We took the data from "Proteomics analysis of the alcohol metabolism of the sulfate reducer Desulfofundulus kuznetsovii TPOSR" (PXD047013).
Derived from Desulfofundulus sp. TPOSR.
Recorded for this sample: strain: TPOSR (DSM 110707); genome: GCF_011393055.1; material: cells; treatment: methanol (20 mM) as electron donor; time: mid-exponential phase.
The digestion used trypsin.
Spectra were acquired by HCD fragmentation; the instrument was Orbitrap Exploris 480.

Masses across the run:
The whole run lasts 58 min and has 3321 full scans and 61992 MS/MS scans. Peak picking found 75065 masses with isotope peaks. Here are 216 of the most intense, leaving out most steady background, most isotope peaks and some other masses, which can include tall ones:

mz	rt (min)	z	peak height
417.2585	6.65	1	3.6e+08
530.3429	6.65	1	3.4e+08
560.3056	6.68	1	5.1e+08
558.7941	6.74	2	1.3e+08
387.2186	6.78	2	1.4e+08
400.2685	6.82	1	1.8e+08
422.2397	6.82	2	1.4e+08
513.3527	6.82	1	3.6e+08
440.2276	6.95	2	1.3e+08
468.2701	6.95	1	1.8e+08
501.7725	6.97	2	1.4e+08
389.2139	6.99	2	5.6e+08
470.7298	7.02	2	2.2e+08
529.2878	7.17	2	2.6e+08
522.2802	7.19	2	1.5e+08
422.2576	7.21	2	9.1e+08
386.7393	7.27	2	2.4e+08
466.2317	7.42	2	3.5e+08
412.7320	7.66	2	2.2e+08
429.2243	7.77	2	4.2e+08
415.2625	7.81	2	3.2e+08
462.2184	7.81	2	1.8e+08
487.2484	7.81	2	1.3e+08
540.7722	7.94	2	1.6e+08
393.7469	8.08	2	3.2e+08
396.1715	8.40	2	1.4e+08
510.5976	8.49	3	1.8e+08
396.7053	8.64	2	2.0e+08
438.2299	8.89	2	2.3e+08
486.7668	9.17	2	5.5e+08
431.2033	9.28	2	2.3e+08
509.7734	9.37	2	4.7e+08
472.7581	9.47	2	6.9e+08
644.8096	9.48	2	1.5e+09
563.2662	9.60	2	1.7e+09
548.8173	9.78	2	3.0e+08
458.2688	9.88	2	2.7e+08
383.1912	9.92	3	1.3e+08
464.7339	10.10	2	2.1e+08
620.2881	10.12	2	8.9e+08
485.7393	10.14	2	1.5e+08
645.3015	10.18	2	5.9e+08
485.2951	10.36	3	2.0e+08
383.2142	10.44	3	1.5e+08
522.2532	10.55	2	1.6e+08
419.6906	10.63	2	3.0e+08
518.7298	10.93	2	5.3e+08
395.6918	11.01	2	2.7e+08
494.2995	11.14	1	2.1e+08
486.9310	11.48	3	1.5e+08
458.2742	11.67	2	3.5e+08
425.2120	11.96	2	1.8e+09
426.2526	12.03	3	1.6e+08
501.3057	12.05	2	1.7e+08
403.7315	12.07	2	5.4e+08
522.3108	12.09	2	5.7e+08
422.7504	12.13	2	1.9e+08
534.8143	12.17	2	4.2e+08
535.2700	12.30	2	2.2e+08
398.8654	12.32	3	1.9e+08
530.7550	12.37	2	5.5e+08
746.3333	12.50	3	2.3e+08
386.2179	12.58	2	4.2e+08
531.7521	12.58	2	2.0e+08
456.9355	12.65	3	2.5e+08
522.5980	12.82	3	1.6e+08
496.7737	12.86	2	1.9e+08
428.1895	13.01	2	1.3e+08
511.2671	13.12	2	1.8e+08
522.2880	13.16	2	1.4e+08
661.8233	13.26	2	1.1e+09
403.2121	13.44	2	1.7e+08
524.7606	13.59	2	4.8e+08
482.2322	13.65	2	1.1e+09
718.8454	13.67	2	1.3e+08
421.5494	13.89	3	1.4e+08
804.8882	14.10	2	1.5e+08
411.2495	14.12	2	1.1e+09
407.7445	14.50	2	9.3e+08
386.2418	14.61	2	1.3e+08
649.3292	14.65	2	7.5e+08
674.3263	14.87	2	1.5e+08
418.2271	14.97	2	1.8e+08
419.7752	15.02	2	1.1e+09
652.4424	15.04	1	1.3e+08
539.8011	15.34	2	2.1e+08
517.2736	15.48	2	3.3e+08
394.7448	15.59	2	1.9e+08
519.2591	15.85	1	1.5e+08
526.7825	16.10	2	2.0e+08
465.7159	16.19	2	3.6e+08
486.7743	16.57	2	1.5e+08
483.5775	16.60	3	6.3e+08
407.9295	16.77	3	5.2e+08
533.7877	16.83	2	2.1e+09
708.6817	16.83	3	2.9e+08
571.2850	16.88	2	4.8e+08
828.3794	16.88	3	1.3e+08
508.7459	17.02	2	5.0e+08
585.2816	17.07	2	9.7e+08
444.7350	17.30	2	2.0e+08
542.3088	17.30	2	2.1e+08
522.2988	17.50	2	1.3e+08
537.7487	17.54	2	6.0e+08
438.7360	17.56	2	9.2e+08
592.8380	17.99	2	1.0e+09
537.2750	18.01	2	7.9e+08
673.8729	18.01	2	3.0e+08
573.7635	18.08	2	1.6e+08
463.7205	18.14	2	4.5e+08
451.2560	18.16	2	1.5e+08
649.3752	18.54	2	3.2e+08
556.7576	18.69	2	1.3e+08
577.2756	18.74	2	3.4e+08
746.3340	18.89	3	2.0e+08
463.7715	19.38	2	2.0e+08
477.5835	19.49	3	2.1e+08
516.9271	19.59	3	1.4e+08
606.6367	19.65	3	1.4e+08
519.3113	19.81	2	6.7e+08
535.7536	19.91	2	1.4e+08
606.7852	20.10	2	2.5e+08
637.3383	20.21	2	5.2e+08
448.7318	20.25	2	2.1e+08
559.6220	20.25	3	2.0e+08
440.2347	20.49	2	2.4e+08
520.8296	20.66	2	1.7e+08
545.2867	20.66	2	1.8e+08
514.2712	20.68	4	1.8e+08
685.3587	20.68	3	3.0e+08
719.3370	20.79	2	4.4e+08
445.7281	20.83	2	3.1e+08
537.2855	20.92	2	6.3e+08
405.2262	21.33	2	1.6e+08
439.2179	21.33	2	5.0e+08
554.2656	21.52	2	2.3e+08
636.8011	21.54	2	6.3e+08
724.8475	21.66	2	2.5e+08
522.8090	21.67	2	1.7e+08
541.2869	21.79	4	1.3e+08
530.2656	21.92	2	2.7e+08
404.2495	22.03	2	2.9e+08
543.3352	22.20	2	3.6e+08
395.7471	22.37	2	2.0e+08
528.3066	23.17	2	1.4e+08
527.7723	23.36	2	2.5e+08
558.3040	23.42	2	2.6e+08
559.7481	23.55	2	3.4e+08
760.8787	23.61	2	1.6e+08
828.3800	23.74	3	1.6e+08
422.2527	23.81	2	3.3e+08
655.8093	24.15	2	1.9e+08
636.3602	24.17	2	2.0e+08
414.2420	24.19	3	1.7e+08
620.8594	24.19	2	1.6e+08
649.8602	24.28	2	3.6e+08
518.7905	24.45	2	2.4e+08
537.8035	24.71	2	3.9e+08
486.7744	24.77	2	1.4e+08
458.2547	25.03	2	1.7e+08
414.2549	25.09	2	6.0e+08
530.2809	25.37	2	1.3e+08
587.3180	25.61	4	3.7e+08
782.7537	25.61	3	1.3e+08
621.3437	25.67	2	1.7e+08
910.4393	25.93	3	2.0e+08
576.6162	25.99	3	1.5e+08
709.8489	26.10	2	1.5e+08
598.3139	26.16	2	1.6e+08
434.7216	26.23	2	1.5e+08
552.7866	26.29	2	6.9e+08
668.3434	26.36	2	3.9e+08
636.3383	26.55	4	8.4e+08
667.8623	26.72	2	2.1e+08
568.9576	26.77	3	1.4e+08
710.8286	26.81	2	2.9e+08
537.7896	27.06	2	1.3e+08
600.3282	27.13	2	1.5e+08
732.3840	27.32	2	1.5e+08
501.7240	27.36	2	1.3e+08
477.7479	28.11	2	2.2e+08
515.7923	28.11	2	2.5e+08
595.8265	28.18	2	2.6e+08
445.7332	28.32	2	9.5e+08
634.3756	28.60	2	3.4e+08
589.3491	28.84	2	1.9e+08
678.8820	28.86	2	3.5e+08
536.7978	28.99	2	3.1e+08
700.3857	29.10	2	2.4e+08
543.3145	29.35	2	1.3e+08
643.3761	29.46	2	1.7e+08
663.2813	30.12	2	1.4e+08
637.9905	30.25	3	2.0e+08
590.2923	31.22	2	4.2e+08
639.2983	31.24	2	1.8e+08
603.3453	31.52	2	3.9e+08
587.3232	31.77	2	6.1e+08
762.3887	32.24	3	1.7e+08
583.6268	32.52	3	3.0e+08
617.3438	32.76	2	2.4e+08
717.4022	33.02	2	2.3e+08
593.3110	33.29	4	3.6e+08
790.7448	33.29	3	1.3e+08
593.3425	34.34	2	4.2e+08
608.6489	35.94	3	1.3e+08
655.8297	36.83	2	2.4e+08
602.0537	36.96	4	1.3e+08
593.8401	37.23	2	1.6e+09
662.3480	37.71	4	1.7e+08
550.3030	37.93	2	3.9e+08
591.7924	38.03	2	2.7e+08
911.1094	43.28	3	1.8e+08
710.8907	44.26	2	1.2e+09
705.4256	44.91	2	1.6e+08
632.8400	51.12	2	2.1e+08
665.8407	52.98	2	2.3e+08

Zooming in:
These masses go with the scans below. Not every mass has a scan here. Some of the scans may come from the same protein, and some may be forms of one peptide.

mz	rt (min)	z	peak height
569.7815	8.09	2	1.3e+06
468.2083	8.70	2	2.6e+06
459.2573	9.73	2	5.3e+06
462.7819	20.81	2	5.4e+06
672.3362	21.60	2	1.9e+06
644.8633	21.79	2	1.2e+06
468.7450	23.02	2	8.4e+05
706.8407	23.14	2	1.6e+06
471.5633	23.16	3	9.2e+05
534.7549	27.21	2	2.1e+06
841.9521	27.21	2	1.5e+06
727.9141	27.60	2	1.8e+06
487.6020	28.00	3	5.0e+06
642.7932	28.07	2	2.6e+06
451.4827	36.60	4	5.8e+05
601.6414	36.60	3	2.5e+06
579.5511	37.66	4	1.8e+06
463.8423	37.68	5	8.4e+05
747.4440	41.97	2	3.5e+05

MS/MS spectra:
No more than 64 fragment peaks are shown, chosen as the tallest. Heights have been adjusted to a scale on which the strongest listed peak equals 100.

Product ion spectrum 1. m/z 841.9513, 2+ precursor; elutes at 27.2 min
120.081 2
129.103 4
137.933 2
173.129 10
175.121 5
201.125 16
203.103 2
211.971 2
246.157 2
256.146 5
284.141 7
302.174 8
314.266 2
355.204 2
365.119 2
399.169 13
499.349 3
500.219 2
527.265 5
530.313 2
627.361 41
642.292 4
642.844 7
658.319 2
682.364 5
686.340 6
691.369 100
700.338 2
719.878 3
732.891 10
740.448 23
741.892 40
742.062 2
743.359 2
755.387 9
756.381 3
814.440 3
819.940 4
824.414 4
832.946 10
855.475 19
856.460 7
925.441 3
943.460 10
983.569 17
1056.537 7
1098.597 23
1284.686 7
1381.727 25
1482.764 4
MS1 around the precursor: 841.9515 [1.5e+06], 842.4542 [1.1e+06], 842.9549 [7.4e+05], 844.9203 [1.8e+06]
Possible peptides:
1. SITPWDKDIPGQVAR [almost certain]
Source protein: Tetrahydromethanopterin S-methyltransferase subunit H (GFC01_17395, A0A6N7IV54, Desulfofundulus thermobenzoicus)
Assignments: 173.129: a2 | 175.121: y1 | 201.125: b2 | 246.157: y2 | 256.146: internal-PW-CO | 284.141: internal-PW | 302.174: b3 | 399.169: internal-PWD | 500.219: internal-TPWD | 527.265: internal-PWDK | 530.313: y5 | 627.361: y6 | 642.292: internal-PWDKD | 642.844: y11 2+ | 682.364: y12-H2O 2+ | 691.369: y12 2+ | 700.338: b6 | 732.891: y13-H2O 2+ | 740.448: y7 | 741.892: y13 2+ | 832.946: precursor-H2O 2+ | 855.475: y8 | 925.441: b8-H2O | 943.460: b8 | 983.569: y9 | 1056.537: b9 | 1098.597: y10 | 1284.686: y11 | 1381.727: y12 | 1482.764: y13

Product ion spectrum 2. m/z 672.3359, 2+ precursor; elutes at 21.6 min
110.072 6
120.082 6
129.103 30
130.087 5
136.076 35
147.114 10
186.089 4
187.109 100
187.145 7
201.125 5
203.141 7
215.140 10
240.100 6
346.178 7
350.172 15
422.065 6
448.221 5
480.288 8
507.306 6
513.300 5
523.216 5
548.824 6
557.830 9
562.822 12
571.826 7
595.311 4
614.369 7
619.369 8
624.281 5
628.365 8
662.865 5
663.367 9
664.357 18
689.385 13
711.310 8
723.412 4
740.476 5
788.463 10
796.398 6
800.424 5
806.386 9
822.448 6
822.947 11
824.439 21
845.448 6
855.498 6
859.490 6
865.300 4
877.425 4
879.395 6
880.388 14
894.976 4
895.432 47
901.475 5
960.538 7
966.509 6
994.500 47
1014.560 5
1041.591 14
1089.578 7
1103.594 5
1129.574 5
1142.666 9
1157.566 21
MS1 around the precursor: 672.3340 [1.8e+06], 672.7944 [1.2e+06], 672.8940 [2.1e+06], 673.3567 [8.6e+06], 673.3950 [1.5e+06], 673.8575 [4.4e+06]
Possible peptides:
1. AGVHSGDSIAVYPA [more likely than not]
Source protein: Carbamoyl phosphate synthase large chain (carB, A0A1M6BTE4, Desulfofundulus thermosubterraneus), if the peptide is right
Assignments: 110.072: imm H | 136.076: imm Y | 187.109: y2 | 201.125: internal-SI | 350.172: y3 | 448.221: b10 2+ | 624.281: b7 | 711.310: b8 | 806.386: b9-H2O | 877.425: b10-H2O | 895.432: b10 | 966.509: a11 | 994.500: b11 | 1129.574: a12 | 1157.566: b12

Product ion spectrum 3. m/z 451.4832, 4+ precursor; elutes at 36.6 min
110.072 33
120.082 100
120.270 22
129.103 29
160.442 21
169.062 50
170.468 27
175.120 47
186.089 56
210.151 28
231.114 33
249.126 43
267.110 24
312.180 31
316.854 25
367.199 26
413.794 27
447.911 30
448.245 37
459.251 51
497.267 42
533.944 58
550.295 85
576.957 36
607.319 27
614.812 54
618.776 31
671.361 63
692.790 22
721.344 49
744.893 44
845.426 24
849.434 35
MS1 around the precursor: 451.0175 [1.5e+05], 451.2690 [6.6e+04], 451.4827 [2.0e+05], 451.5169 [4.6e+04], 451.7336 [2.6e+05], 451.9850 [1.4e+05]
Possible peptides:
1. GQEFLEHLKDFFHR [almost certain]
Source protein: DUF4342 domain-containing protein (SAMN02745219_00024, A0A1M6A675, Desulfofundulus thermosubterraneus)
Assignments: 110.072: imm H | 120.082: imm F | 169.062: b2-NH3 | 175.120: y1 | 186.089: b2 | 267.110: internal-EH | 312.180: y2 | 367.199: y8 3+ | 447.911: y10 3+ | 448.245: y10 3+ 13C | 459.251: y3 | 550.295: y8 2+ | 614.812: y9 2+ | 671.361: y10 2+ | 721.344: y5 | 744.893: y11 2+ | 849.434: y6

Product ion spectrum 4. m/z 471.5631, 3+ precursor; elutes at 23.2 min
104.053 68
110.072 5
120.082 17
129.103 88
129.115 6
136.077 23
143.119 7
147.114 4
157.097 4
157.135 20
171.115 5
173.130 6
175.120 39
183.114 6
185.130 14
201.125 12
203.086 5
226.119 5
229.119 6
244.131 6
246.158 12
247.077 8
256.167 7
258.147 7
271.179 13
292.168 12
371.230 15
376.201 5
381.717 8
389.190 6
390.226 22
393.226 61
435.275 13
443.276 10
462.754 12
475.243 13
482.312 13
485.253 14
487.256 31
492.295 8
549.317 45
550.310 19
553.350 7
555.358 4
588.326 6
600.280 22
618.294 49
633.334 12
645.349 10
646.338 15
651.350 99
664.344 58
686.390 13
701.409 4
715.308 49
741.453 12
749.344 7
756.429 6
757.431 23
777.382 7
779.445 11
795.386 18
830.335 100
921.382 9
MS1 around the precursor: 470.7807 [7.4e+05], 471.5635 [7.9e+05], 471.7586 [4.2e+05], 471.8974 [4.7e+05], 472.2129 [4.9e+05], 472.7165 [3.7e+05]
Possible peptides:
1. KESAAMMDGVFAR [almost certain]
Source protein: Xaa-Pro aminopeptidase (SAMN02745219_00185, A0A1M6ALP3, Desulfofundulus thermosubterraneus)
Assignments: 104.053: imm M | 120.082: imm F | 129.115: imm R | 175.120: y1 | 244.131: b5 2+ | 246.158: y2 | 258.147: b2 | 376.201: y3-NH3 | 389.190: y7-H2O 2+ | 393.226: y3 | 487.256: b5 | 492.295: y4 | 549.317: y5 | 600.280: b6-H2O | 618.294: b6 | 646.338: y6-H2O | 664.344: y6 | 749.344: b7 | 777.382: y7-H2O | 795.386: y7 | 921.382: b9

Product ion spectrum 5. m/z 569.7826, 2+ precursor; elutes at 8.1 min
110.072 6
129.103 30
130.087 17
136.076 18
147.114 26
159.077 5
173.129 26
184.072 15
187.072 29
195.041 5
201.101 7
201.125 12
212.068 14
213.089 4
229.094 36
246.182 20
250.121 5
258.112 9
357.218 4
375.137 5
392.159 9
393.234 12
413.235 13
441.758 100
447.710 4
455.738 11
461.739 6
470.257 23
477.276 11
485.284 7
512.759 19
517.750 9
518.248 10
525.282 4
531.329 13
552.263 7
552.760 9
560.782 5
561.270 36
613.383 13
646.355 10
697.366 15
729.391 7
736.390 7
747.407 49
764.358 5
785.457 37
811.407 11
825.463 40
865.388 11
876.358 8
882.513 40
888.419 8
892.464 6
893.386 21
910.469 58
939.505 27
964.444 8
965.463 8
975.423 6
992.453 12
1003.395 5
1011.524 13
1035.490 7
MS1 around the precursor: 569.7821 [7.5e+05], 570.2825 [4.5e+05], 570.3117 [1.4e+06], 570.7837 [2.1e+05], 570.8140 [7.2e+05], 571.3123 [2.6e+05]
Possible peptides:
1. NNYTDREVK [almost certain]
Source protein: Diaminopimelate epimerase (dapF, A0A1M6BQT5, Desulfofundulus thermosubterraneus)
Assignments: 129.103: y1-H2O | 130.087: y1-NH3 | 136.076: imm Y | 147.114: y1 | 201.101: a2 | 212.068: b2-NH3 | 229.094: b2 | 246.182: y2 | 357.218: y3-H2O | 375.137: b3-NH3 | 392.159: b3 | 455.738: y7 2+ | 512.759: y8 2+ | 531.329: y4 | 560.782: precursor-H2O 2+ | 561.270: precursor-NH3 2+ | 646.355: y5 | 729.391: y6-H2O | 747.407: y6 | 865.388: a7 | 876.358: b7-NH3 | 892.464: y7-H2O | 893.386: b7 | 910.469: y7 | 975.423: b8-NH3 | 992.453: b8

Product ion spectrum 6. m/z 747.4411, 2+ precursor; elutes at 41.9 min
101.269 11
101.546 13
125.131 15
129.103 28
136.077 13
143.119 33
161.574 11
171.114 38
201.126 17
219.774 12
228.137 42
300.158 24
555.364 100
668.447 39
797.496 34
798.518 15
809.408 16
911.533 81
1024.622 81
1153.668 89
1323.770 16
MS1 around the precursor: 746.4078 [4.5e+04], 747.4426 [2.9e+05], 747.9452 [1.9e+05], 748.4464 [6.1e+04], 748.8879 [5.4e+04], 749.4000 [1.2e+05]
Possible peptides:
1. GIGLELNELPVLAR [almost certain]
Source protein: Xaa-Pro aminopeptidase (SAMN02745219_00185, A0A1M6ALP3, Desulfofundulus thermosubterraneus)
Assignments: 143.119: a2 | 171.114: b2 | 228.137: b3 | 300.158: internal-GLE | 555.364: y5 | 668.447: y6 | 797.496: y7 | 809.408: b8-NH3 | 911.533: y8 | 1024.622: y9 | 1153.668: y10 | 1323.770: y12

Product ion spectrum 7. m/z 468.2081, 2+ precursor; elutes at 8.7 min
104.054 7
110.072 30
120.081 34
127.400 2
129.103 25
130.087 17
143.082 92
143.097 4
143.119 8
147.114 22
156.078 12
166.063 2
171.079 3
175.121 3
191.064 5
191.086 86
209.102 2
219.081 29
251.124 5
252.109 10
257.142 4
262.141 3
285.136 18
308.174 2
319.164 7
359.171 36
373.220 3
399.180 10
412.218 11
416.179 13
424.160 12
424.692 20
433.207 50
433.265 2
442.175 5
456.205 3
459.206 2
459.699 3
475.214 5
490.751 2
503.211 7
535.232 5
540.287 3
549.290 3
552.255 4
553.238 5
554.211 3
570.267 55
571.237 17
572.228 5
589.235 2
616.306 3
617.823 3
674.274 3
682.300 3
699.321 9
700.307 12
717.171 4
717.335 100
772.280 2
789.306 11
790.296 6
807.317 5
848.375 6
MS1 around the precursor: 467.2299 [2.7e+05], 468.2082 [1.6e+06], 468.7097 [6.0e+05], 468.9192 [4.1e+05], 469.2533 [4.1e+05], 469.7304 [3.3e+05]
Possible peptides:
1. SMFHNGDK [almost certain]
Source protein: Tetrahydromethanopterin S-methyltransferase subunit H (GFC01_17395, A0A6N7IV54, Desulfofundulus thermobenzoicus)
Assignments: 104.054: imm M | 110.072: imm H | 120.081: imm F | 129.103: y1-H2O | 130.087: y1-NH3 | 147.114: y1 | 191.086: a2 | 219.081: b2 | 252.109: b4 2+ | 257.142: internal-FH-CO | 262.141: y2 | 285.136: internal-FH | 319.164: y3 | 359.171: y6 2+ | 399.180: internal-FHN | 416.179: y4-NH3 | 424.160: internal-HNGD | 424.692: y7 2+ | 433.207: y4 | 456.205: internal-FHNG | 459.206: precursor-H2O 2+ | 459.699: precursor-NH3 2+ | 475.214: a4 | 503.211: b4 | 552.255: y5-H2O | 553.238: y5-NH3 | 570.267: y5 | 674.274: b6 | 699.321: y6-H2O | 700.307: y6-NH3 | 717.335: y6 | 772.280: b7-NH3 | 789.306: b7 | 848.375: y7

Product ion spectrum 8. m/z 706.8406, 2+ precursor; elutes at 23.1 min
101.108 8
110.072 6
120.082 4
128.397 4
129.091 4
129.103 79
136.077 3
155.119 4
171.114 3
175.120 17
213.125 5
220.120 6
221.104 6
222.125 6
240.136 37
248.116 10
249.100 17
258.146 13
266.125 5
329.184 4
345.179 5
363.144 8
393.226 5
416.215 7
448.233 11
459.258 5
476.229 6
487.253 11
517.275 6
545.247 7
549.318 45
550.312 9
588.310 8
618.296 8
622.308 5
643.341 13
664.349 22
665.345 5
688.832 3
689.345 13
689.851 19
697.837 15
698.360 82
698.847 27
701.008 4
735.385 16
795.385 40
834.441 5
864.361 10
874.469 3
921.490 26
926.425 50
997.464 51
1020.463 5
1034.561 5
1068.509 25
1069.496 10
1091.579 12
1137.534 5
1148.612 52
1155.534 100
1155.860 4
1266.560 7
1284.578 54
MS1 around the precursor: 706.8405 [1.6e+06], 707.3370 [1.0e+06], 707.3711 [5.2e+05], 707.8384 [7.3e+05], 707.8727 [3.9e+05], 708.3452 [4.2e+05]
The same neutral mass as scan 4, at another charge and at about the same time. Recurring here: scan 4's b2, b5, b6, y1, y3, y5, y6 and y7.
Possible peptides:
1. KESAAMMDGVFAR [almost certain]
Source protein: Xaa-Pro aminopeptidase (SAMN02745219_00185, A0A1M6ALP3, Desulfofundulus thermosubterraneus)
Assignments: 101.108: a1 | 120.082: imm F | 175.120: y1 | 240.136: b2-H2O | 258.146: b2 | 345.179: b3 | 393.226: y3 | 416.215: b4 | 459.258: a5 | 487.253: b5 | 549.318: y5 | 618.296: b6 | 664.349: y6 | 697.837: precursor-H2O 2+ | 795.385: y7 | 864.361: b8 | 926.425: y8 | 997.464: y9 | 1020.463: b10 | 1068.509: y10 | 1137.534: y11-H2O | 1155.534: y11 | 1266.560: y12-H2O | 1284.578: y12

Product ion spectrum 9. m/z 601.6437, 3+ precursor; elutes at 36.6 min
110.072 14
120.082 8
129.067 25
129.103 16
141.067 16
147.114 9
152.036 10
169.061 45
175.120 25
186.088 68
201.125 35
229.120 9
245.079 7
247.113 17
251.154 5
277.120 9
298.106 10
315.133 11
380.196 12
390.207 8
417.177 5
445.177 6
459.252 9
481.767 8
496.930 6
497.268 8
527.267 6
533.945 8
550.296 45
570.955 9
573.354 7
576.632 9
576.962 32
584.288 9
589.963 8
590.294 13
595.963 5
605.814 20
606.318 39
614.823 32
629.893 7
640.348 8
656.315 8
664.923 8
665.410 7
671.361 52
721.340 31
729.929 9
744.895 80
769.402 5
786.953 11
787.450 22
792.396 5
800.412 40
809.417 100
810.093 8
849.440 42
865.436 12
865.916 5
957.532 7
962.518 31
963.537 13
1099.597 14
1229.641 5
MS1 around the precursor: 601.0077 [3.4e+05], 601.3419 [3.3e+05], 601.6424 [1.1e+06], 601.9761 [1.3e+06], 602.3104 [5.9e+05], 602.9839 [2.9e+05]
The same neutral mass as scan 3, in a different charge state and at about the same time. Shared peaks include scan 3's y1, y3, y5, y6, y8 2+, y9 2+, y10 2+ and y11 2+.
Possible peptides:
1. GQEFLEHLKDFFHR [almost certain]
Source protein: DUF4342 domain-containing protein (SAMN02745219_00024, A0A1M6A675, Desulfofundulus thermosubterraneus)
Assignments: 110.072: imm H | 120.082: imm F | 169.061: b2-NH3 | 175.120: y1 | 186.088: b2 | 277.120: internal-EF | 298.106: b3-NH3 | 315.133: b3 | 380.196: internal-LEH | 390.207: internal-EFL | 445.177: b4-NH3 | 459.252: y3 | 481.767: y7 2+ | 496.930: y11 3+ | 497.268: y11 3+ 13C | 527.267: internal-FLEH | 550.296: y8 2+ | 590.294: b10-H2O 2+ | 595.963: precursor-NH3 3+ | 605.814: y9-H2O 2+ | 606.318: y4 | 614.823: y9 2+ | 671.361: y10 2+ | 721.340: y5 | 744.895: y11 2+ | 800.412: y12-H2O 2+ | 809.417: y12 2+ | 849.440: y6 | 962.518: y7

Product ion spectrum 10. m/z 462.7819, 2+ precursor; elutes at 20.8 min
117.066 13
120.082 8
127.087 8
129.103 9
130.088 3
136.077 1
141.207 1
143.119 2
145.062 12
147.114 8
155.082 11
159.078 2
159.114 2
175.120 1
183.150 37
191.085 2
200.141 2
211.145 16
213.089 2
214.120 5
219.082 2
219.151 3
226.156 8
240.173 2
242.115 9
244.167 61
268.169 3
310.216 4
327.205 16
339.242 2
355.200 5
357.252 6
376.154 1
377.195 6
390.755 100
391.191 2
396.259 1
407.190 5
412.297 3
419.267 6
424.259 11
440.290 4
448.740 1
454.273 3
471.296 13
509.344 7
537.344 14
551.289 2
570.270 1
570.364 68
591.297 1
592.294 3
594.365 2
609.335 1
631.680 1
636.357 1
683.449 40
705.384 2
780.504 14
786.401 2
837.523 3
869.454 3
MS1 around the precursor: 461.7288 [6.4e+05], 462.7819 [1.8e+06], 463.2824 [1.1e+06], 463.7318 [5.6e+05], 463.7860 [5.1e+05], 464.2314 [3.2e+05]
Possible peptides:
1. SGPIVNIPK [almost certain]
Source protein: Tetrahydromethanopterin S-methyltransferase subunit H (GFC01_17395, A0A6N7IV54, Desulfofundulus thermobenzoicus)
Assignments: 117.066: a2 | 127.087: internal-GP-CO | 129.103: y1-H2O | 130.088: y1-NH3 | 145.062: b2 | 147.114: y1 | 155.082: internal-GP | 183.150: internal-PI-CO | 211.145: internal-PI | 214.120: a3 | 226.156: y2-H2O | 242.115: b3 | 244.167: y2 | 268.169: internal-GPI | 310.216: internal-PIV | 327.205: a4 | 339.242: y3-H2O | 355.200: b4 | 357.252: y3 | 390.755: y7 2+ | 419.267: y8 2+ | 424.259: internal-PIVN | 440.290: internal-IVNI | 454.273: b5 | 471.296: y4 | 537.344: internal-PIVNI | 551.289: b6-NH3 | 570.364: y5 | 683.449: y6 | 780.504: y7 | 837.523: y8

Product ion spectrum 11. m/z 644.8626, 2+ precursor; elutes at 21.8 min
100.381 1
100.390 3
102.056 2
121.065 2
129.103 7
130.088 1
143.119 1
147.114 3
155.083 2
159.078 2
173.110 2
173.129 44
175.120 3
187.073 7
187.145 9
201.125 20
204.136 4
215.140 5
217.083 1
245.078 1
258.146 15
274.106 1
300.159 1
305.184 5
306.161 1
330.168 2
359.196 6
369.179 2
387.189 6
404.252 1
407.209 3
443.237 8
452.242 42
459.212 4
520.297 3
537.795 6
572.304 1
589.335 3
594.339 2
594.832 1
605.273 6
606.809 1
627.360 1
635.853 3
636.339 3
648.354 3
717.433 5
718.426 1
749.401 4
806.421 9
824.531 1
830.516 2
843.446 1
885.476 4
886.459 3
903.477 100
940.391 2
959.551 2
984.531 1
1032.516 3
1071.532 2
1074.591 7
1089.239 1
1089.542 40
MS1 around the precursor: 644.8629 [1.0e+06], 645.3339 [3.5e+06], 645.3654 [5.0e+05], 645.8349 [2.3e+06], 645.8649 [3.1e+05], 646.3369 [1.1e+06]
Possible peptides:
1. TLDEIKNAVTGK [almost certain]
Source protein: Carbamoyl phosphate synthase large chain (carB, A0A1M6BTE4, Desulfofundulus thermosubterraneus)
Assignments: 102.056: imm E | 129.103: y1-H2O | 130.088: y1-NH3 | 147.114: y1 | 187.145: a2 | 204.136: y2 | 215.140: b2 | 305.184: y3 | 330.168: b3 | 404.252: y4 | 443.237: b8 2+ | 459.212: b4 | 537.795: y10 2+ | 572.304: y6-NH3 | 589.335: y6 | 594.339: y11 2+ | 635.853: precursor-H2O 2+ | 717.433: y7 | 830.516: y8 | 885.476: b8 | 959.551: y9 | 1074.591: y10

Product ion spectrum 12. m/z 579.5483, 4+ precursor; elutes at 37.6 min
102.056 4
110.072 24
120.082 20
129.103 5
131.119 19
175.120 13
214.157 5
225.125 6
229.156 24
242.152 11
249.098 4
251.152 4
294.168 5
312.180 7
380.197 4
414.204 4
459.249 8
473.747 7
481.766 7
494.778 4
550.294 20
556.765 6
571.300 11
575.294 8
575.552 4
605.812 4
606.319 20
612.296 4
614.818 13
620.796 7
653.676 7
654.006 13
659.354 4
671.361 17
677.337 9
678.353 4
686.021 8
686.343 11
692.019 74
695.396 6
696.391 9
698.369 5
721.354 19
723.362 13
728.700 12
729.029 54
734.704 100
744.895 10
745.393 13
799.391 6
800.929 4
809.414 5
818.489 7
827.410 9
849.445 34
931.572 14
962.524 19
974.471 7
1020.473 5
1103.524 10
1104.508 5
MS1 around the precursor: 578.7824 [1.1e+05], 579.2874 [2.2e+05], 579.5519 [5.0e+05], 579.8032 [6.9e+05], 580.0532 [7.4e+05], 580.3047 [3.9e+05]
Compared with scan 9, this peptide measures about 512.25 Da heavier. Recurring here: scan 9's y6, y7, y7 2+, y8 2+, y9 2+, y10 2+, y11 2+ and y12 2+.
Possible peptides:
1. LQDRGQEFLEHLKDFFHR [highly likely]
Source protein: DUF4342 domain-containing protein (SAMN02745219_00024, A0A1M6A675, Desulfofundulus thermosubterraneus)
Assignments: 102.056: imm E | 110.072: imm H | 120.082: imm F | 175.120: y1 | 214.157: a2 | 225.125: b2-NH3 | 242.152: b2 | 251.152: internal-HL | 294.168: y2-H2O | 312.180: y2 | 380.197: internal-LEH | 414.204: b7 2+ | 459.249: y3 | 481.766: y7 2+ | 550.294: y8 2+ | 575.294: precursor-NH3 4+ | 605.812: y9-H2O 2+ | 606.319: y4 | 614.818: y9 2+ | 653.676: y15 3+ | 654.006: y15 3+ 13C | 671.361: y10 2+ | 677.337: b11 2+ | 692.019: y16 3+ | 698.369: b6 | 721.354: y5 | 734.704: y17 3+ | 744.895: y11 2+ | 745.393: y11 2+ 13C | 809.414: y12 2+ | 827.410: b7 | 849.445: y6 | 962.524: y7 | 974.471: b8

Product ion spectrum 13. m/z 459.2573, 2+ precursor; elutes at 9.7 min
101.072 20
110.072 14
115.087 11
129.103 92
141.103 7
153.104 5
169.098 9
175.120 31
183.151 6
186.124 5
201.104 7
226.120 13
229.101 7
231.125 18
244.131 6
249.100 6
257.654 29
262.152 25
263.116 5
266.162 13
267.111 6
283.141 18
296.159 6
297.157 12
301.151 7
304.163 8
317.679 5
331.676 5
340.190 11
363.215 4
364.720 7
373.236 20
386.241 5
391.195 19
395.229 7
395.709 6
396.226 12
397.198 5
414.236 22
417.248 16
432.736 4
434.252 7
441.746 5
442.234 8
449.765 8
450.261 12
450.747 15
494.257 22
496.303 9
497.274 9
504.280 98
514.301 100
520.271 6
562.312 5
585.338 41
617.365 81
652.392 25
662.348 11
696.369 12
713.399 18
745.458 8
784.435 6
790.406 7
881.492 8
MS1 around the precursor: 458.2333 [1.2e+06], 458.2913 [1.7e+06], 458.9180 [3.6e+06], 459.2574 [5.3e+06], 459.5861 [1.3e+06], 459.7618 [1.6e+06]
Possible peptides:
1. GDKILESR [almost certain]
Source protein: Tetrahydromethanopterin S-methyltransferase subunit H (GFC01_17395, A0A6N7IV54, Desulfofundulus thermobenzoicus)
Assignments: 175.120: y1 | 244.131: y4-NH3 2+ | 262.152: y2 | 283.141: b3-H2O | 301.151: b3 | 364.720: y6-NH3 2+ | 373.236: y6 2+ | 386.241: a4 | 391.195: y3 | 396.226: b4-H2O | 414.236: b4 | 450.747: precursor-NH3 2+ | 504.280: y4 | 617.365: y5 | 745.458: y6

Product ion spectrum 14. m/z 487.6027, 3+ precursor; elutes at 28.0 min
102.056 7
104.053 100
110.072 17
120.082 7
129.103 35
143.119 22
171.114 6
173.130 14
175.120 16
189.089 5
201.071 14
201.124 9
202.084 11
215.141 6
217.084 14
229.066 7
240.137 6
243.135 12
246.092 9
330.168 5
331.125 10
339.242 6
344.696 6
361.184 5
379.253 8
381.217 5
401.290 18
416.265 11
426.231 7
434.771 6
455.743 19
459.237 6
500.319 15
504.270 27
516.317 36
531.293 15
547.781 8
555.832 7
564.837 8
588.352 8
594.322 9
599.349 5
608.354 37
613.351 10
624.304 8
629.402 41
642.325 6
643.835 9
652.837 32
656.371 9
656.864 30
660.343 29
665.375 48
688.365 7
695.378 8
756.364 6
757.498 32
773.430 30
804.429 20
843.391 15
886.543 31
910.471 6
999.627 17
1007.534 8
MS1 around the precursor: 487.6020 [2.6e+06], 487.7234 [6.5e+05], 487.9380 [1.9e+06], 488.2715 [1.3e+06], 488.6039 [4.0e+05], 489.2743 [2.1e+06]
Possible peptides:
1. MNSELEKIDLIR [almost certain]
Source protein: DUF4342 domain-containing protein (SAMN02745219_00024, A0A1M6A675, Desulfofundulus thermosubterraneus)
Assignments: 102.056: imm E | 104.053: imm M | 175.120: y1 | 189.089: internal-SE-CO | 202.084: internal-NS | 215.141: internal-EL-CO | 217.084: internal-SE | 229.066: b2-NH3 | 243.135: internal-EL | 246.092: b2 | 330.168: internal-SEL | 331.125: internal-NSE | 379.253: y6 2+ | 401.290: y3 | 434.771: y7-H2O 2+ | 500.319: y8 2+ | 516.317: y4 | 555.832: y9-H2O 2+ | 564.837: y9 2+ | 599.349: y10-H2O 2+ | 608.354: y10 2+ | 629.402: y5 | 643.835: b11 2+ | 656.371: y11-H2O 2+ | 656.864: y11-NH3 2+ | 665.375: y11 2+ | 757.498: y6 | 886.543: y7 | 999.627: y8

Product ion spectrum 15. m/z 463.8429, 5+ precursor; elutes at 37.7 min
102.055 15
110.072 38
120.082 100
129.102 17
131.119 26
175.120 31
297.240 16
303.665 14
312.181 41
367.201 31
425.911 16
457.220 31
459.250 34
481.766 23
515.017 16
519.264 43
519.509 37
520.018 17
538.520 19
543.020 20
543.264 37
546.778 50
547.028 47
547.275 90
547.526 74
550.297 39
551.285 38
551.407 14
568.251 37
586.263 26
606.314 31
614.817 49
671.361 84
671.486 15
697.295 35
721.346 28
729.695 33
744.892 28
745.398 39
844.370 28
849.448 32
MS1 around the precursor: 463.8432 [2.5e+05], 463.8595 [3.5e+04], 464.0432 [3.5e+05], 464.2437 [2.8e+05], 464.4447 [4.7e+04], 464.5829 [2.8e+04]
The same neutral mass as scan 12, at another charge and at about the same time. The peaks in common include that scan's y4, y5, y6, y7 2+, y8 2+, y9 2+, y10 2+ and y11 2+.
Possible peptides:
1. LQDRGQEFLEHLKDFFHR [almost certain]
Source protein: DUF4342 domain-containing protein (SAMN02745219_00024, A0A1M6A675, Desulfofundulus thermosubterraneus)
Assignments: 102.055: imm E | 110.072: imm H | 120.082: imm F | 175.120: y1 | 303.665: y4 2+ | 312.181: y2 | 367.201: y8 3+ | 457.220: internal-QDRG | 459.250: y3 | 481.766: y7 2+ | 550.297: y8 2+ | 606.314: y4 | 614.817: y9 2+ | 671.361: y10 2+ | 721.346: y5 | 744.892: y11 2+ | 745.398: y11 2+ 13C | 849.448: y6

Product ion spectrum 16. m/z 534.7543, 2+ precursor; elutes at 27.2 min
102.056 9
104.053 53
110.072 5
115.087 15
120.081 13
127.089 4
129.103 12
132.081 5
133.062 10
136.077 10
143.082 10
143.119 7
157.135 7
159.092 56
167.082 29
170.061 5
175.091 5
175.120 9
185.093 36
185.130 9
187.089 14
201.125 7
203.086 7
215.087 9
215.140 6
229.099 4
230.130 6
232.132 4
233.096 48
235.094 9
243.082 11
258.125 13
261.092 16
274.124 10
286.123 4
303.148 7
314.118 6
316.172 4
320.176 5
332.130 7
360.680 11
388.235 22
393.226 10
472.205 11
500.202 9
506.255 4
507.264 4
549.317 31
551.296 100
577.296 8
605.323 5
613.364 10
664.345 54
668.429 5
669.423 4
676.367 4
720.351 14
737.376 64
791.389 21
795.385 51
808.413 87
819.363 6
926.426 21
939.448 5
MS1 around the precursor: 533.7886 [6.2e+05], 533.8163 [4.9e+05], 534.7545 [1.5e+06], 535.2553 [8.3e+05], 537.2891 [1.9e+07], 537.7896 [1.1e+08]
Relative to scan 8, the neutral mass is about 344.17 Da lighter. Recurring here: scan 8's y1, y3, y5, y6, y7 and y8. Shifted by that mass: that scan's b5 to 143.082 (b2 here), b6 to 274.124 (b3 here).
Possible peptides:
1. AAMMDGVFAR [almost certain]
Source protein: Xaa-Pro aminopeptidase (SAMN02745219_00185, A0A1M6ALP3, Desulfofundulus thermosubterraneus)
Assignments: 104.053: imm M | 115.087: a2 | 120.081: imm F | 143.082: b2 | 175.120: y1 | 274.124: b3 | 393.226: y3 | 549.317: y5 | 664.345: y6 | 795.385: y7 | 926.426: y8

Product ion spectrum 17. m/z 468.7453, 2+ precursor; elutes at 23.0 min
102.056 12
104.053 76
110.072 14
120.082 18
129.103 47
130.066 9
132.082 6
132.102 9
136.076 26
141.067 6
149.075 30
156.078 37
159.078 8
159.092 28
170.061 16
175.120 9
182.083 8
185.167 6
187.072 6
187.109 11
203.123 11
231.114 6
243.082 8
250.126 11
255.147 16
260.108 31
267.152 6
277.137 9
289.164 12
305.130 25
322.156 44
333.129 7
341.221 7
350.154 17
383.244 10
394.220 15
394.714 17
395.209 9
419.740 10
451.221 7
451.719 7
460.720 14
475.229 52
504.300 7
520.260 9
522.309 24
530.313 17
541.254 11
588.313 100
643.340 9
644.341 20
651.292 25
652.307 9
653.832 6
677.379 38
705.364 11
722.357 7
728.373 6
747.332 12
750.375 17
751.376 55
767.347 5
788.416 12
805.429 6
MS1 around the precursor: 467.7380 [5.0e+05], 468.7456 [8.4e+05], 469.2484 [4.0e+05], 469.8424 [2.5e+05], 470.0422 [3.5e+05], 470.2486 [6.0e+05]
Possible peptides:
1. MQFFKVH [almost certain]
Source protein: Diaminopimelate epimerase (dapF, A0A1M6BQT5, Desulfofundulus thermosubterraneus)
Assignments: 104.053: imm M | 110.072: imm H | 120.082: imm F | 156.078: y1 | 243.082: b2-NH3 | 255.147: y2 | 260.108: b2 | 383.244: y3 | 394.714: y6-NH3 2+ | 522.309: internal-FFKV | 530.313: y4 | 677.379: y5 | 788.416: y6-NH3

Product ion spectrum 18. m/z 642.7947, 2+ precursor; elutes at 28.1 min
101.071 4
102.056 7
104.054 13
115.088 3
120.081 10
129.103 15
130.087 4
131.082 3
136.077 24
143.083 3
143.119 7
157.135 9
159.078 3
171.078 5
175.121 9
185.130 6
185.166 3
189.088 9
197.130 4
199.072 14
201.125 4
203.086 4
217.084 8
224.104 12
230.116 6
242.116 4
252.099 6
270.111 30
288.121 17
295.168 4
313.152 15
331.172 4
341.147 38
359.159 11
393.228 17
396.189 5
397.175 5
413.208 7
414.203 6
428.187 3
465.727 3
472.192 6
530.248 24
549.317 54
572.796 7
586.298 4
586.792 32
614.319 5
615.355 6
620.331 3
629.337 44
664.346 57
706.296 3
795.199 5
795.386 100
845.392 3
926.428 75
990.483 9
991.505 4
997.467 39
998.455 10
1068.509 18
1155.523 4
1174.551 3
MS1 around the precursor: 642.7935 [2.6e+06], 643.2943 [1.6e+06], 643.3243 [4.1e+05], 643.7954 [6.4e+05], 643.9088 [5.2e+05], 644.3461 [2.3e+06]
Relative to scan 8, this peptide measures about 128.09 Da lighter. Shared peaks include that scan's y1, y3, y5, y6, y7, y8, y9 and y10. Shifted by that mass: that scan's b3 to 217.084 (b2 here), b4 to 288.121 (b3 here), b5 to 359.159 (b4 here).
Possible peptides:
1. ESAAMMDGVFAR [almost certain]
Source protein: Xaa-Pro aminopeptidase (SAMN02745219_00185, A0A1M6ALP3, Desulfofundulus thermosubterraneus)
Assignments: 102.056: a1 | 104.054: imm M | 115.088: internal-AA-CO | 120.081: imm F | 131.082: internal-SA-CO | 143.083: internal-AA | 159.078: internal-SA | 175.121: y1 | 189.088: a2 | 199.072: b2-H2O | 203.086: internal-AM | 217.084: b2 | 230.116: internal-SAA | 270.111: b3-H2O | 288.121: b3 | 341.147: b4-H2O | 359.159: b4 | 393.228: y3 | 472.192: b5-H2O | 549.317: y5 | 664.346: y6 | 795.386: y7 | 926.428: y8 | 997.467: y9 | 1068.509: y10

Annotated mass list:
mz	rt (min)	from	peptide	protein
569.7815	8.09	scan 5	NNYTDREVK	dapF
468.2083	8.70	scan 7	SMFHNGDK	Tetrahydromethanopterin S-methyltransferase subunit H (A0A6N7IV54)
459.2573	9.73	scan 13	GDKILESR	Tetrahydromethanopterin S-methyltransferase subunit H (A0A6N7IV54)
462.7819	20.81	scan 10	SGPIVNIPK	Tetrahydromethanopterin S-methyltransferase subunit H (A0A6N7IV54)
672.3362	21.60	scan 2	AGVHSGDSIAVYPA (uncertain)	carB, if the peptide is right
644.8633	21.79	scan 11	TLDEIKNAVTGK	carB
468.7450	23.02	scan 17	MQFFKVH	dapF
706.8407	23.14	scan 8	KESAAMMDGVFAR	Xaa-Pro aminopeptidase (A0A1M6ALP3)
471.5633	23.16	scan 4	KESAAMMDGVFAR	Xaa-Pro aminopeptidase (A0A1M6ALP3)
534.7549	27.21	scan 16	AAMMDGVFAR	Xaa-Pro aminopeptidase (A0A1M6ALP3)
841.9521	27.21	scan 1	SITPWDKDIPGQVAR	Tetrahydromethanopterin S-methyltransferase subunit H (A0A6N7IV54)
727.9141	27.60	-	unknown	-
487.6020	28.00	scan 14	MNSELEKIDLIR	DUF4342 domain-containing protein (A0A1M6A675)
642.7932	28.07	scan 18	ESAAMMDGVFAR	Xaa-Pro aminopeptidase (A0A1M6ALP3)
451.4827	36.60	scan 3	GQEFLEHLKDFFHR	DUF4342 domain-containing protein (A0A1M6A675)
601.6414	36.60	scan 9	GQEFLEHLKDFFHR	DUF4342 domain-containing protein (A0A1M6A675)
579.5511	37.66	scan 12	LQDRGQEFLEHLKDFFHR	DUF4342 domain-containing protein (A0A1M6A675)
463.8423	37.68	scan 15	LQDRGQEFLEHLKDFFHR	DUF4342 domain-containing protein (A0A1M6A675)
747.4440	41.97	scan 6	GIGLELNELPVLAR	Xaa-Pro aminopeptidase (A0A1M6ALP3)

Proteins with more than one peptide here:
- Scans 1, 7, 10 and 13: 4 peptides of Tetrahydromethanopterin S-methyltransferase subunit H (GFC01_17395, A0A6N7IV54, Desulfofundulus thermobenzoicus). These scans cover residues 32-44, 129-143 and 260-268 of its 311 residues.
- Scans 3, 9, 12, 14 and 15: 3 peptides of DUF4342 domain-containing protein (SAMN02745219_00024, A0A1M6A675, Desulfofundulus thermosubterraneus). These scans cover residues 1-12 and 51-68 of its 148 residues.
- Scans 4, 6, 8, 16 and 18: 4 peptides of Xaa-Pro aminopeptidase (SAMN02745219_00185, A0A1M6ALP3, Desulfofundulus thermosubterraneus). These scans cover residues 146-158 and 328-341 of its 393 residues.
- Scans 5 and 17: 2 peptides of Diaminopimelate epimerase (dapF, A0A1M6BQT5, Desulfofundulus thermosubterraneus). These scans cover residues 1-7 and 237-245 of its 280 residues.